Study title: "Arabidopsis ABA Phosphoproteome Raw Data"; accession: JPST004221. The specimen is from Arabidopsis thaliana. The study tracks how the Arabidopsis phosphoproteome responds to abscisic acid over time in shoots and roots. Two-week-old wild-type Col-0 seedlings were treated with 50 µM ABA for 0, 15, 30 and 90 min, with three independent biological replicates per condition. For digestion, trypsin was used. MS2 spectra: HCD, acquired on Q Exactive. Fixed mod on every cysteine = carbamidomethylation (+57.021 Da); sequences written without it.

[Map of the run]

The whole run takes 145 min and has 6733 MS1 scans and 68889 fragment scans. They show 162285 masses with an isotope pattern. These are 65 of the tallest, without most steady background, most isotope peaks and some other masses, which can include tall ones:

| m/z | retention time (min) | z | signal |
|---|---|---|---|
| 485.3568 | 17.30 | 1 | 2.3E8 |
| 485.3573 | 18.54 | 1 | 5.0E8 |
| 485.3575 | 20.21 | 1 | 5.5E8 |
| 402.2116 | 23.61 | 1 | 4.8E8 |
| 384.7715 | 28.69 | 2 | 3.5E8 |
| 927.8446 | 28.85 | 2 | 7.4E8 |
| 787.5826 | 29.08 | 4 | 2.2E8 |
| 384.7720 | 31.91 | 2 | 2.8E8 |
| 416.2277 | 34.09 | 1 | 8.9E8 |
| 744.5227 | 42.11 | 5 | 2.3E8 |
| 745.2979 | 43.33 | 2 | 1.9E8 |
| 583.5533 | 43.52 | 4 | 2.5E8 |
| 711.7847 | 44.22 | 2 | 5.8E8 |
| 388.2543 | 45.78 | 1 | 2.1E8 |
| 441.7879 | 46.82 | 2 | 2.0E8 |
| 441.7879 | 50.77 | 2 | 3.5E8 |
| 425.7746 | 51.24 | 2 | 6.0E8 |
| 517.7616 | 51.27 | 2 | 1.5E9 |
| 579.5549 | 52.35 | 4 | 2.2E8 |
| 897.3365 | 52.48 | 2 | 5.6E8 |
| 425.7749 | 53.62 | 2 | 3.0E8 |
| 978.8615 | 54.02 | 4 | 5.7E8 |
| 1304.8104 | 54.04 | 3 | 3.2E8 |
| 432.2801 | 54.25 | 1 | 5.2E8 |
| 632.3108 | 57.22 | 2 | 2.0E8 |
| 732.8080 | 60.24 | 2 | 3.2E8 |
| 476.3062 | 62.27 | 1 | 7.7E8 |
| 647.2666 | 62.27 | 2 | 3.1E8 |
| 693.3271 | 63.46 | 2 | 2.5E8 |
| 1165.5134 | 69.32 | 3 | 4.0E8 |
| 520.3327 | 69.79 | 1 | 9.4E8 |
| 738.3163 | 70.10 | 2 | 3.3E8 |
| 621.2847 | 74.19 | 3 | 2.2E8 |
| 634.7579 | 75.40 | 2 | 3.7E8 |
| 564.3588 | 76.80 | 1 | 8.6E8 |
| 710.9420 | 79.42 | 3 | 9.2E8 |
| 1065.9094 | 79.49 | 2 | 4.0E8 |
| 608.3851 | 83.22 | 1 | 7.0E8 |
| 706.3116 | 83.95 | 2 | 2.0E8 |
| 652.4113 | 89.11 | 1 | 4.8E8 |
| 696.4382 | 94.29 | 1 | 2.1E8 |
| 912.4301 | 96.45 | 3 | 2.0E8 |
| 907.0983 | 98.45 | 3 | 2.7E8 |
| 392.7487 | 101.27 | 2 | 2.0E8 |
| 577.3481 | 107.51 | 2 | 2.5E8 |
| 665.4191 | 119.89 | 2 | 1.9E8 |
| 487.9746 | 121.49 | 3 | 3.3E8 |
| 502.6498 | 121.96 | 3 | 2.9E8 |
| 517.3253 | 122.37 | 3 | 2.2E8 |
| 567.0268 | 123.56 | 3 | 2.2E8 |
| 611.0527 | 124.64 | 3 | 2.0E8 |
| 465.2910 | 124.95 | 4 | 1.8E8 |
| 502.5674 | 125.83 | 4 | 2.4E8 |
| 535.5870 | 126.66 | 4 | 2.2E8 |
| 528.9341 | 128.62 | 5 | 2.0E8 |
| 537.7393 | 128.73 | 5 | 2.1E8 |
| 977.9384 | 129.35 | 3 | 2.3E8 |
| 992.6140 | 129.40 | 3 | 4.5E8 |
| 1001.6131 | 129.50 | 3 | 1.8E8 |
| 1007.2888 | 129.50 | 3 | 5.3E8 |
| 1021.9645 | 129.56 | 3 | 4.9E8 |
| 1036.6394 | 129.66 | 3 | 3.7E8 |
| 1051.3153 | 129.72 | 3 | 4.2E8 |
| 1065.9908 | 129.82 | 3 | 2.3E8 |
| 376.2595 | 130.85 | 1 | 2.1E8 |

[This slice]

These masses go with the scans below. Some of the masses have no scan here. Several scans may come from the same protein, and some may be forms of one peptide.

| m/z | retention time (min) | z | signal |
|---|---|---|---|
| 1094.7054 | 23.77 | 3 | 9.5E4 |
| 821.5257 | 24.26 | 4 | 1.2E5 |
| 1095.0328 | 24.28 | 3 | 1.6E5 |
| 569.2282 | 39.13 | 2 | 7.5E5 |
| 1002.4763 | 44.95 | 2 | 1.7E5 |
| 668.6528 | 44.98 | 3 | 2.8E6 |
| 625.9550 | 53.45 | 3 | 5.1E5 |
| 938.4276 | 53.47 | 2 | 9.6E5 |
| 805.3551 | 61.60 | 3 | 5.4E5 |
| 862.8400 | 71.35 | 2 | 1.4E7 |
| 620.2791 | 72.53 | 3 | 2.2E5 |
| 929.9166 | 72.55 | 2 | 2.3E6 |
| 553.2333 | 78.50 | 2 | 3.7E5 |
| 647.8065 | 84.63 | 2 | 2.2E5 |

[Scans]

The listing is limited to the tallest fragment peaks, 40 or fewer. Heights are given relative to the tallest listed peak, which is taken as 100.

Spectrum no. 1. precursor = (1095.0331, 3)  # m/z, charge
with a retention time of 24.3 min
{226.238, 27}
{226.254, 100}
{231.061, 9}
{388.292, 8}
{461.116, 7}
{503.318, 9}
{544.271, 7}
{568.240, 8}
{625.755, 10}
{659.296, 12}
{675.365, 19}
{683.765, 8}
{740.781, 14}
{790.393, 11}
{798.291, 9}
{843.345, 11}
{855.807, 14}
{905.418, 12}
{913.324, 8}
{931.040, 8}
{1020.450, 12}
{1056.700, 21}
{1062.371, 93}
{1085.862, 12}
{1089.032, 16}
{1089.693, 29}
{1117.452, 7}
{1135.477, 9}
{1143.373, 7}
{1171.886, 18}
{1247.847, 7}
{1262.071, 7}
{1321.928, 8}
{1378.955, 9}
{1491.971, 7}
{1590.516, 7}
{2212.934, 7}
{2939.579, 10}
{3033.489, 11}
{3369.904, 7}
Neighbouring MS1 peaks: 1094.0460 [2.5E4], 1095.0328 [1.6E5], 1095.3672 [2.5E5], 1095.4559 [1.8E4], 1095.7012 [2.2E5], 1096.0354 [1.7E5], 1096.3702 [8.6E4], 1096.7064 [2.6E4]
Potential peptides: {"SVDKNDS(ph)N(deam)GDDDDDDDDDDDDDDGDDKIK": 0.90}
Protein: Phosphoinositide phospholipase C 7 (PLC7, Q9LY51)
Fragment ions: DD internal (231.061); y3 (388.292); DDDD internal (461.116); y4 (503.318); b5 (544.271); y10²⁺ (568.240); y11²⁺ (625.755); b6 (659.296); y6 (675.365); y13²⁺ (740.781); y7 (790.393); y14²⁺ (798.291); b8-H3PO4 (843.345); y15²⁺ (855.807); y8 (905.418); y16²⁺ (913.324); y9 (1020.450); precursor-H3PO4³⁺ (1062.371); y19²⁺ (1085.862); precursor-H2O³⁺ (1089.032); y10-H2O (1117.452); y10 (1135.477); y20²⁺ (1143.373); y21²⁺ (1171.886); b15-H3PO4 (1590.516)

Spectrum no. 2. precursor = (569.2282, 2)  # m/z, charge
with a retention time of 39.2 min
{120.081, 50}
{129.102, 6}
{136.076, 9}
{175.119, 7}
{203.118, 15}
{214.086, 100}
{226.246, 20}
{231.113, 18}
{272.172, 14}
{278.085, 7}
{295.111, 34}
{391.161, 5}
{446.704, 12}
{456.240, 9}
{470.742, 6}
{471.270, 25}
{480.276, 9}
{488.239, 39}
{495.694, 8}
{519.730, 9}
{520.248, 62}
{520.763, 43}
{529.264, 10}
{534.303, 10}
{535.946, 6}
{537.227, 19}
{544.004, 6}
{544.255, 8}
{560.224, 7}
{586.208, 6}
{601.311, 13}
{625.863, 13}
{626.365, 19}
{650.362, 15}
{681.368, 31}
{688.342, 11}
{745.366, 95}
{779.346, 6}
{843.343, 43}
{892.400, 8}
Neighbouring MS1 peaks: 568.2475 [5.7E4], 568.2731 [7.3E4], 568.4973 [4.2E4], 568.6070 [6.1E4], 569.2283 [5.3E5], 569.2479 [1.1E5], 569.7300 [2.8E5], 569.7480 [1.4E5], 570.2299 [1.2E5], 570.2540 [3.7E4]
Potential peptides: {"FM(ox)GSLS(ph)M(ox)PR": 0.99}
Protein: Putative U-box domain-containing protein 42 (PUB42, Q9CAA7)
Fragment ions: F immonium (120.081); y1 (175.119); b2-CH4SO (231.113); y2 (272.172); b2 (295.111); y8-H3PO4²⁺ (446.704); y8²⁺ (495.694); precursor-CH4SO²⁺ (537.227); precursor-H2O²⁺ (560.224); y4 (586.208); y5-H3PO4 (601.311); y6-H3PO4 (688.342); y7-H3PO4 (745.366); y7-CH4SO (779.346); y7 (843.343); y8-H3PO4 (892.400)

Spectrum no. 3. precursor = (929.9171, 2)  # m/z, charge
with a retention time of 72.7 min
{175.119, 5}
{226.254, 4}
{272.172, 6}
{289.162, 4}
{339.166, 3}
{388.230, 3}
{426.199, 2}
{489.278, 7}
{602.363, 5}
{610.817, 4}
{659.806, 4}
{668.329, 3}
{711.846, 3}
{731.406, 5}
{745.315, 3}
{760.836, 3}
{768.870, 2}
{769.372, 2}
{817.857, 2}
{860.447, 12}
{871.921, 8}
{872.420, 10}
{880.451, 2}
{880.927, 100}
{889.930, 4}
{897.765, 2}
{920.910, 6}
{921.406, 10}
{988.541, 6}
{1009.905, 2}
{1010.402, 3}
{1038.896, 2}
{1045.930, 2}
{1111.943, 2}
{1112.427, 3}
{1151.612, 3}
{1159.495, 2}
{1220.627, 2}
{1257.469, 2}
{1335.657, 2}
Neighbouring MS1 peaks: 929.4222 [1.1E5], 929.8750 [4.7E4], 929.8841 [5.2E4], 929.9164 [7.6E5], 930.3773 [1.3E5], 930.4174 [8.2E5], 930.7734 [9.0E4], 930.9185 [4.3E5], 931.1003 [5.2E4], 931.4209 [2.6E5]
Potential peptides: {"(pyro)-QLNSDS(ph)YKEELTVNR": 0.99}
Protein: Ras-related protein RABA5c (RABA5C, P28187)
Fragment ions: y1 (175.119); y2 (289.162); b3 (339.166); y3 (388.230); b4 (426.199); y4 (489.278); y5 (602.363); y10-H3PO4²⁺ (610.817); y10²⁺ (659.806); y11-H3PO4²⁺ (668.329); y12-H3PO4²⁺ (711.846); y6 (731.406); y12²⁺ (760.836); y13-H3PO4²⁺ (768.870); y13-H3PO4²⁺ iso1 (769.372); y13²⁺ (817.857); y7 (860.447); precursor-H3PO4²⁺ (880.927); precursor-H2O²⁺ (920.910); precursor-NH3²⁺ (921.406); y8 (988.541); y9 (1151.612); b10-H3PO4 (1159.495); y10-H3PO4 (1220.627); b10 (1257.469); y11-H3PO4 (1335.657)

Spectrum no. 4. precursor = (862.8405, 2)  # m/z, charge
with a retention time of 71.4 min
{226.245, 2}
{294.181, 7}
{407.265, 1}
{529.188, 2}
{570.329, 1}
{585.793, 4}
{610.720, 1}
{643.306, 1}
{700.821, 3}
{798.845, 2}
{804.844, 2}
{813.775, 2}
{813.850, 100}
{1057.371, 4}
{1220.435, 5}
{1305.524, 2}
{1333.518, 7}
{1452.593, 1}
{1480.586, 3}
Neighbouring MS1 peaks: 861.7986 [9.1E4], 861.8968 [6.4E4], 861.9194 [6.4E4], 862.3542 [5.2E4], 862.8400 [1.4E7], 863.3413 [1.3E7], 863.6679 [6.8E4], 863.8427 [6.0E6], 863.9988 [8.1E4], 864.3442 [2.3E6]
Potential peptides: {"(ac)-S(ph)DDDERGEEYLFK": 0.99}
Protein: Ras-related protein RABA5c (RABA5C, P28187)
Fragment ions: y2 (294.181); y3 (407.265); b9-H3PO4²⁺ (529.188); y4 (570.329); y9²⁺ (585.793); b10-H3PO4²⁺ (610.720); y10²⁺ (643.306); y11²⁺ (700.821); precursor-H3PO4²⁺ (813.850); b9-H3PO4 (1057.371); b10-H3PO4 (1220.435); b11-H3PO4 (1333.518); b12-H3PO4 (1480.586)

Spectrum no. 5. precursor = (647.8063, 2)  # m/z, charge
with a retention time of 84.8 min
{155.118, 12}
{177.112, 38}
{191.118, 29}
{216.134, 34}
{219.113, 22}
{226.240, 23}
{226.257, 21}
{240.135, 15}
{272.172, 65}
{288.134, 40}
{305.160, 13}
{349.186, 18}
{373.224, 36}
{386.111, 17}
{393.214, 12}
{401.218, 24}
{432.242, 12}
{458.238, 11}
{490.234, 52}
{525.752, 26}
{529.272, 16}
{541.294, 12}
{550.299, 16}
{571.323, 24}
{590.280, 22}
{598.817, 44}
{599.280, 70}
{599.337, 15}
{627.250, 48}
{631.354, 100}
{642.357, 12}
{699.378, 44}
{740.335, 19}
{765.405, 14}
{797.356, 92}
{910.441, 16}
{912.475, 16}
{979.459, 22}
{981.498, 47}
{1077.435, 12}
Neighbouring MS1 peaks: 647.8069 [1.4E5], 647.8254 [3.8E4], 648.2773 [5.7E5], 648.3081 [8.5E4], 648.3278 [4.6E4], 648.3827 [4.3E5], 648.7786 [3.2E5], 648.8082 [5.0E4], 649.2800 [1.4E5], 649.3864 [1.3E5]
Potential peptides: {"SKS(ph)FGAMFALR": 0.90}
Protein: Respiratory burst oxidase homolog protein B (RBOHB, Q9SBI0)
Fragment ions: b2 (216.134); precursor-H3PO4²⁺ (598.817); y7 (765.405); y8 (912.475); y9-H3PO4 (981.498)

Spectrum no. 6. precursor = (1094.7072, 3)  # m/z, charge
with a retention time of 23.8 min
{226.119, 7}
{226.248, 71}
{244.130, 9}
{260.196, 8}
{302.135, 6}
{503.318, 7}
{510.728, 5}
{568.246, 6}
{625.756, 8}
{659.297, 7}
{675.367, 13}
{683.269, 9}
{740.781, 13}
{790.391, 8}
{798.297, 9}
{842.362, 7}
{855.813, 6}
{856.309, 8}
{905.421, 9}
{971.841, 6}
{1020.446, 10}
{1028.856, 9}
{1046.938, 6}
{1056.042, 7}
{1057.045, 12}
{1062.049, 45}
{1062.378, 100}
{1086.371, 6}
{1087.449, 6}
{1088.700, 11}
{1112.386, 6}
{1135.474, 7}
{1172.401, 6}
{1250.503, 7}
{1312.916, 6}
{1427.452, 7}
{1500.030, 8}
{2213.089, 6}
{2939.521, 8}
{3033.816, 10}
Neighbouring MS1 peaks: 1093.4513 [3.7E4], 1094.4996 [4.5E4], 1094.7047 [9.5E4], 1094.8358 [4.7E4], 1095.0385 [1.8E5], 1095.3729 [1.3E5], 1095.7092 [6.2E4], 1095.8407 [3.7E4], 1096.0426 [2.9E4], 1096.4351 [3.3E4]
Against scan 1, the neutral mass is about 0.98 Da lighter. Shared peaks include scan 1's y8, y9, y10, y10²⁺, y11²⁺, y13²⁺, y14²⁺ and y15²⁺.
Potential peptides: {"SVDKNDS(ph)NGDDDDDDDDDDDDDDGDDKIK": 0.99}
Protein: Phosphoinositide phospholipase C 7 (PLC7, Q9LY51)
Fragment ions: DK internal (244.130); y2 (260.196); b3 (302.135); y4 (503.318); y9²⁺ (510.728); y10²⁺ (568.246); y11²⁺ (625.756); b6 (659.297); y6 (675.367); y12²⁺ (683.269); y13²⁺ (740.781); y7 (790.391); y14²⁺ (798.297); b8-H3PO4 (842.362); y15²⁺ (855.813); y15²⁺ iso1 (856.309); y8 (905.421); y9 (1020.446); precursor-H3PO4³⁺ (1062.049); precursor-H3PO4³⁺ iso1 (1062.378); precursor-H2O³⁺ (1088.700); b10 (1112.386); y10 (1135.474); y11 (1250.503)

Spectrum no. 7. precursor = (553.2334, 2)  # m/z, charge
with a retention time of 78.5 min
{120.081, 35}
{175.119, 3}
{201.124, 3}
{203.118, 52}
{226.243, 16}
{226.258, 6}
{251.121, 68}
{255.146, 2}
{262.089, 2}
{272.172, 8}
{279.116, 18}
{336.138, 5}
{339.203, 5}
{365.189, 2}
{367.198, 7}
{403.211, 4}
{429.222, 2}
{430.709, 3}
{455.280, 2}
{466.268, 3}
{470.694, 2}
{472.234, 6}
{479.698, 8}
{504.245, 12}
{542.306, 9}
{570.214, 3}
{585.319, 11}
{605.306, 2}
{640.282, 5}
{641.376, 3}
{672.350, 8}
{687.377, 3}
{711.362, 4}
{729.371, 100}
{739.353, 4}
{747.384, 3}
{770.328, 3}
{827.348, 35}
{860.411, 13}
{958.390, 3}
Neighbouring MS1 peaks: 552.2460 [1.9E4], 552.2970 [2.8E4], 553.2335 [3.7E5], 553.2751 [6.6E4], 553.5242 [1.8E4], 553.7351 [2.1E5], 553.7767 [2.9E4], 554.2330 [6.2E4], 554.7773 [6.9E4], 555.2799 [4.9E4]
Relative to scan 2, the neutral mass is about 31.99 Da lighter. The peaks in common include scan 2's y1 and y2. Shifted by that mass, divided by the ion's charge: that scan's y8²⁺ to 479.698.
Potential peptides: {"FMGSLS(ph)MPR": 0.99}
Protein: Putative U-box domain-containing protein 42 (PUB42, Q9CAA7)
Fragment ions: F immonium (120.081); y1 (175.119); SL internal (201.124); a2 (251.121); y2-NH3 (255.146); y2 (272.172); b2 (279.116); b3 (336.138); y7-H3PO4²⁺ (365.189); y3 (403.211); y8-H3PO4²⁺ (430.709); y8-H2O²⁺ (470.694); y4-H3PO4 (472.234); y8²⁺ (479.698); precursor-H3PO4²⁺ (504.245); y4 (570.214); y5-H3PO4 (585.319); y6-H3PO4 (672.350); y7-H3PO4 (729.371); y6 (770.328); y7 (827.348); y8-H3PO4 (860.411); y8 (958.390)

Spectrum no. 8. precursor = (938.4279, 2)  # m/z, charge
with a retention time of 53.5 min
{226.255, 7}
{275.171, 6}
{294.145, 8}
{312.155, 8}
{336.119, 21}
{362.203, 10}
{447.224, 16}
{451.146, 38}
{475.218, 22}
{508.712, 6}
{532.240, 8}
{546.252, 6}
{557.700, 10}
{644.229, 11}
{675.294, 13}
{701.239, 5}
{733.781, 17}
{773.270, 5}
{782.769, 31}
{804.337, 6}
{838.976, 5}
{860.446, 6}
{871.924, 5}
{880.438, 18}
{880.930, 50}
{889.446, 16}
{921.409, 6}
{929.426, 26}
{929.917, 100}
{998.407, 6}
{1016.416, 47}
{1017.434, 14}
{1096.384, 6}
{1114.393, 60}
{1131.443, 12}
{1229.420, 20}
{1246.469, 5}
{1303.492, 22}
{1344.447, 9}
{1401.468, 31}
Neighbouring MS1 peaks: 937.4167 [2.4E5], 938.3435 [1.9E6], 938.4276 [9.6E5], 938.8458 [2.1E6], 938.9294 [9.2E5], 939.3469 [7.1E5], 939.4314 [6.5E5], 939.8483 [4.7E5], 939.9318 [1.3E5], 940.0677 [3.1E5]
Potential peptides: {"QLNSDS(ph)YKEELTVNR": 0.30, "QLNS(ph)DSYKEELTVNR": 0.20, "QLNSDSY(ph)KEELTVNR": 0.10, "something else": 0.40}
Same sequence; the site is what is uncertain.
Protein: Ras-related protein RABA5c (RABA5C, P28187), if the peptide is right
Fragment ions (top candidate): b8²⁺ (508.712); y7 (860.446); precursor-H3PO4²⁺ (889.446); precursor-H2O²⁺ (929.426); precursor-NH3²⁺ (929.917); b8-H2O (998.407); b8 (1016.416)

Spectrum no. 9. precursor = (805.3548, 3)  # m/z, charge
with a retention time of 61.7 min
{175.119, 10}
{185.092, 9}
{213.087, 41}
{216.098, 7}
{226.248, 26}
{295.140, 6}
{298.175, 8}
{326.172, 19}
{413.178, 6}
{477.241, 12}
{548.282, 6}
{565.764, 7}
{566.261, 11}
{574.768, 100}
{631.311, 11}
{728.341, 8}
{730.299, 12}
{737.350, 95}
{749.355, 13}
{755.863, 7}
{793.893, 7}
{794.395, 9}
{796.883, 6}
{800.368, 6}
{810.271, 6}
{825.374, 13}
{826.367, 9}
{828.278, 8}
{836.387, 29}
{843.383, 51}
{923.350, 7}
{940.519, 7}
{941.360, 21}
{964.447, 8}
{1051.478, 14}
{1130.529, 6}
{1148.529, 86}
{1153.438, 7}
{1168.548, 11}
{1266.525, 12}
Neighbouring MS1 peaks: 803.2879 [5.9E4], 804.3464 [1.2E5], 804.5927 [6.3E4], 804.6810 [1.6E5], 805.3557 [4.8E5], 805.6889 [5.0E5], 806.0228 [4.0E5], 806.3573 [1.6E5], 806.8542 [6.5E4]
Potential peptides: {"SQS(ph)QSTEIPDIPSQSSNASSQR": 0.50, "SQSQS(ph)TEIPDIPSQSSNASSQR": 0.30, "S(ph)QSQSTEIPDIPSQSSNASSQR": 0.15}
Same sequence; the site is what is uncertain.
Protein: Putative U-box domain-containing protein 42 (PUB42, Q9CAA7)
Fragment ions (top candidate): y1 (175.119); PS internal (185.092); PD internal (213.087); b2 (216.098); IPS internal (298.175); IPD internal (326.172); b4-H3PO4 (413.178); y4 (477.241); y5 (548.282); y11-H2O²⁺ (565.764); y11-NH3²⁺ (566.261); y11²⁺ (574.768); y12²⁺ (631.311); y14-H2O²⁺ (728.341); b7-H3PO4 (730.299); y14²⁺ (737.350); y7 (749.355); y15²⁺ (793.893); y15²⁺ iso1 (794.395); b7-H2O (810.271); b7 (828.278); y8 (836.387); b8-H3PO4 (843.383); b8-H2O (923.350); b8 (941.360); y9 (964.447); y10 (1051.478); y11-H2O (1130.529); y11 (1148.529); b10 (1153.438); b11-H3PO4 (1168.548); b11 (1266.525)

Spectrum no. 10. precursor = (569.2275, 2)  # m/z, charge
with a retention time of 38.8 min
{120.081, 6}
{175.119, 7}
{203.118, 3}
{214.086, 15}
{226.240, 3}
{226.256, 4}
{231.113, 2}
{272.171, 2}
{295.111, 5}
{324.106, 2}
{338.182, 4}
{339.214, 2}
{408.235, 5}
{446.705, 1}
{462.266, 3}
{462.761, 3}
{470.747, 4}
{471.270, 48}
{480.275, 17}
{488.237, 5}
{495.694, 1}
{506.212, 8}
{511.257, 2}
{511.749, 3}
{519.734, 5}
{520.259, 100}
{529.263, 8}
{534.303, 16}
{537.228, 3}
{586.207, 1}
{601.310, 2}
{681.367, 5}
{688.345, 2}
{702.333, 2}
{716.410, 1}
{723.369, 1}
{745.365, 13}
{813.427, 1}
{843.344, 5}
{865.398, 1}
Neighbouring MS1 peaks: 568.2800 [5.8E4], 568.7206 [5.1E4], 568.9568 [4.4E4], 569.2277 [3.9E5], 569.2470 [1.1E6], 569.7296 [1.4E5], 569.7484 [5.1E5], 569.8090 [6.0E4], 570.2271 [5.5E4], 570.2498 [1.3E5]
Same precursor as scan 2 and at about the same time. Shared peaks include that scan's b2, y1, y2, y4, y7 and y8²⁺.
Potential peptides: {"FM(ox)GSLS(ph)M(ox)PR": 0.98}
Protein: Putative U-box domain-containing protein 42 (PUB42, Q9CAA7)
Fragment ions: F immonium (120.081); y1 (175.119); b2-CH4SO (231.113); y2 (272.171); b2 (295.111); y8-H3PO4²⁺ (446.705); y8²⁺ (495.694); precursor-CH4SO²⁺ (537.228); y4 (586.207); y5-H3PO4 (601.310); y6-H3PO4 (688.345); y7-H3PO4 (745.365); y7 (843.344)

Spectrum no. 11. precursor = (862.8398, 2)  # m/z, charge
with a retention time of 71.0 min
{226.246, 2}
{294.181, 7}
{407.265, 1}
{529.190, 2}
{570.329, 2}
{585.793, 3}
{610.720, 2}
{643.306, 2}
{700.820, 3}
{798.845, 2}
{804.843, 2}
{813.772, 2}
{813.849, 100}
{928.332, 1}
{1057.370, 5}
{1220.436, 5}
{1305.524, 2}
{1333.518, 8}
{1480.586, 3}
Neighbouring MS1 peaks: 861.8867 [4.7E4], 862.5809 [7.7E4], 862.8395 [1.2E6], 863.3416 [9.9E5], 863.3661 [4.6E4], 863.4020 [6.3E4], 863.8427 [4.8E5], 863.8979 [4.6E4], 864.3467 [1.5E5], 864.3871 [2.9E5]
Same precursor as scan 4 and at about the same time. The peaks in common include that scan's y2, y3, y4, y9²⁺, y10²⁺ and y11²⁺.
Potential peptides: {"(ac)-S(ph)DDDERGEEYLFK": 0.99}
Protein: Ras-related protein RABA5c (RABA5C, P28187)
Fragment ions: y2 (294.181); y3 (407.265); b9-H3PO4²⁺ (529.190); y4 (570.329); y9²⁺ (585.793); b10-H3PO4²⁺ (610.720); y10²⁺ (643.306); y11²⁺ (700.820); precursor-H3PO4²⁺ (813.849); b8-H3PO4 (928.332); b9-H3PO4 (1057.370); b10-H3PO4 (1220.436); b11-H3PO4 (1333.518); b12-H3PO4 (1480.586)

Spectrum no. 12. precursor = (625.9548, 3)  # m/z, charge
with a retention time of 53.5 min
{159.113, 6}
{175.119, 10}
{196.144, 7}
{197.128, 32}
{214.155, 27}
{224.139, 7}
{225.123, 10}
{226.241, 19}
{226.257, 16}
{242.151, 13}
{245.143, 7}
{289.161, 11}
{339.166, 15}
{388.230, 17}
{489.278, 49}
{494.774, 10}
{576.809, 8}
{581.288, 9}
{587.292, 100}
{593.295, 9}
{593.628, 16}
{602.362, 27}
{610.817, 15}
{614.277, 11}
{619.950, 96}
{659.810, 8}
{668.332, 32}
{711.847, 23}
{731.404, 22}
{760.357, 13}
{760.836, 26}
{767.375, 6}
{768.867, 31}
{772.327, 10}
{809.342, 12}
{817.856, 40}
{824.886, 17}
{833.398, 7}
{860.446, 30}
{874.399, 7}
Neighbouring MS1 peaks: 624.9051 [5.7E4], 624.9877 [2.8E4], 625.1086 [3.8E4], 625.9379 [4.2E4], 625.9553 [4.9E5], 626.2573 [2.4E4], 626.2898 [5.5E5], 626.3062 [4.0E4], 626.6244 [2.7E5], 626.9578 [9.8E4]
Against scan 3, this peptide measures about 17.02 Da heavier. Shared peaks include that scan's y3, y4, y5, y6, y7, y10²⁺, y12²⁺ and y13²⁺.
Potential peptides: {"QLNSDS(ph)YKEELTVNR": 0.99}
Protein: Ras-related protein RABA5c (RABA5C, P28187)
Fragment ions: y1 (175.119); a2 (214.155); b2-H2O (224.139); b2-NH3 (225.123); b2 (242.151); y4²⁺ (245.143); y2 (289.161); b3-NH3 (339.166); y3 (388.230); y4 (489.278); y8²⁺ (494.774); precursor-H3PO4³⁺ (593.295); precursor-H3PO4³⁺ iso1 (593.628); y5 (602.362); y10-H3PO4²⁺ (610.817); precursor-H2O³⁺ (619.950); y10²⁺ (659.810); y11-H3PO4²⁺ (668.332); y12-H3PO4²⁺ (711.847); y6 (731.404); y12²⁺ (760.836); y13-H3PO4²⁺ (768.867); y13-NH3²⁺ (809.342); y13²⁺ (817.856); y7 (860.446); y14²⁺ (874.399)

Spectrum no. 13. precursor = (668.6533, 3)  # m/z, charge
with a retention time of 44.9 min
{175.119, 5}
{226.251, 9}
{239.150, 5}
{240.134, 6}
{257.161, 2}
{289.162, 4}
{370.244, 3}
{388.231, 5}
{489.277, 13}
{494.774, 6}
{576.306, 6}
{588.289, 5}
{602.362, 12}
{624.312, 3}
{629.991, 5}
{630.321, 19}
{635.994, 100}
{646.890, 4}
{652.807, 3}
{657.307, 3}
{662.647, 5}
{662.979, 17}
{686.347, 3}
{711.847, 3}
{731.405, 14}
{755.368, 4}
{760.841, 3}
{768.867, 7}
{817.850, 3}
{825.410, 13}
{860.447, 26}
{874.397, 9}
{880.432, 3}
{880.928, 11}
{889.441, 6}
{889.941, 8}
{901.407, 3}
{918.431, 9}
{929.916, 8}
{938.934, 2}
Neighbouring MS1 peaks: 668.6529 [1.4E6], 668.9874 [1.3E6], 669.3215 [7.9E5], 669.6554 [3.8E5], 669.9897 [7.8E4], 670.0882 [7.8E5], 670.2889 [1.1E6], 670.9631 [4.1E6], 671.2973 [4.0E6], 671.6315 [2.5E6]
Relative to scan 12, this peptide measures about 128.10 Da heavier. The peaks in common include scan 12's y4, y5, y6, y7, y8²⁺, y12²⁺, y13²⁺ and y14²⁺. Shifted by that mass: scan 12's b2 to 370.244 (b3 here).
Potential peptides: {"KQLNSDS(ph)YKEELTVNR": 0.90, "KQLNS(ph)DSYKEELTVNR": 0.10}
Same sequence; the site is what is uncertain.
Protein: Ras-related protein RABA5c (RABA5C, P28187)
Fragment ions (top candidate): y1 (175.119); b2-H2O (239.150); b2-NH3 (240.134); b2 (257.161); y2 (289.162); b3 (370.244); y3 (388.231); y4 (489.277); y8²⁺ (494.774); y9²⁺ (576.306); b10-H3PO4²⁺ (588.289); y5 (602.362); precursor-H3PO4³⁺ (635.994); b11-H3PO4²⁺ (652.807); precursor-H2O³⁺ (662.647); precursor-NH3³⁺ (662.979); b6 (686.347); y12-H3PO4²⁺ (711.847); y6 (731.405); b7-H3PO4 (755.368); y12²⁺ (760.841); y13-H3PO4²⁺ (768.867); y13²⁺ (817.850); y14-H3PO4²⁺ (825.410); y7 (860.447); y14²⁺ (874.397); y15-H3PO4²⁺ (889.441); y15-H3PO4²⁺ iso1 (889.941); b8-H3PO4 (918.431); y15-NH3²⁺ (929.916)

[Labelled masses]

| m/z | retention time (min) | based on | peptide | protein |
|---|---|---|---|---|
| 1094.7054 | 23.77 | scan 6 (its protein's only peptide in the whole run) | SVDKNDS(ph)NGDDDDDDDDDDDDDDGDDKIK | PLC7 (rests on one peptide) |
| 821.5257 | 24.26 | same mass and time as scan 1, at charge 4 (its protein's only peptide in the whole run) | SVDKNDS(ph)N(deam)GDDDDDDDDDDDDDDGDDKIK | PLC7 (rests on one peptide) |
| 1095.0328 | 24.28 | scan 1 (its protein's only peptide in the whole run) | SVDKNDS(ph)N(deam)GDDDDDDDDDDDDDDGDDKIK | PLC7 (rests on one peptide) |
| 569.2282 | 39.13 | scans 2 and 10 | FM(ox)GSLS(ph)M(ox)PR | PUB42 |
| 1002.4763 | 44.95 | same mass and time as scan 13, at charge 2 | KQLNSDS(ph)YKEELTVNR (site uncertain) | RABA5C |
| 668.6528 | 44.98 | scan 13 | KQLNSDS(ph)YKEELTVNR (site uncertain) | RABA5C |
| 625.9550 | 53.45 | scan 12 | QLNSDS(ph)YKEELTVNR | RABA5C |
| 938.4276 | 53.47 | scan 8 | QLNSDS(ph)YKEELTVNR (only a guess) | RABA5C, if the peptide is right |
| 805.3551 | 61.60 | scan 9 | SQS(ph)QSTEIPDIPSQSSNASSQR (site uncertain) | PUB42 |
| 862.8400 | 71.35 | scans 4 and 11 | (ac)-S(ph)DDDERGEEYLFK | RABA5C |
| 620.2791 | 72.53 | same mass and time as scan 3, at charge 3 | (pyro)-QLNSDS(ph)YKEELTVNR | RABA5C |
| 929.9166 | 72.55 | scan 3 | (pyro)-QLNSDS(ph)YKEELTVNR | RABA5C |
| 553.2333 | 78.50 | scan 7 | FMGSLS(ph)MPR | PUB42 |
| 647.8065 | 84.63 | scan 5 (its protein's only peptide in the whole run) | SKS(ph)FGAMFALR | RBOHB (rests on one peptide) |

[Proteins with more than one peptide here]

- Scans 2, 7, 9 and 10: 2 peptides of Putative U-box domain-containing protein 42 (PUB42, Q9CAA7). These scans cover residues 203-224 and 863-871 of its 1033 residues.
- Scans 3, 4, 11, 12 and 13: 3 peptides of Ras-related protein RABA5c (RABA5C, P28187). These scans cover residues 2-14 and 180-195 of its 214 residues. Scan 8 may belong here too.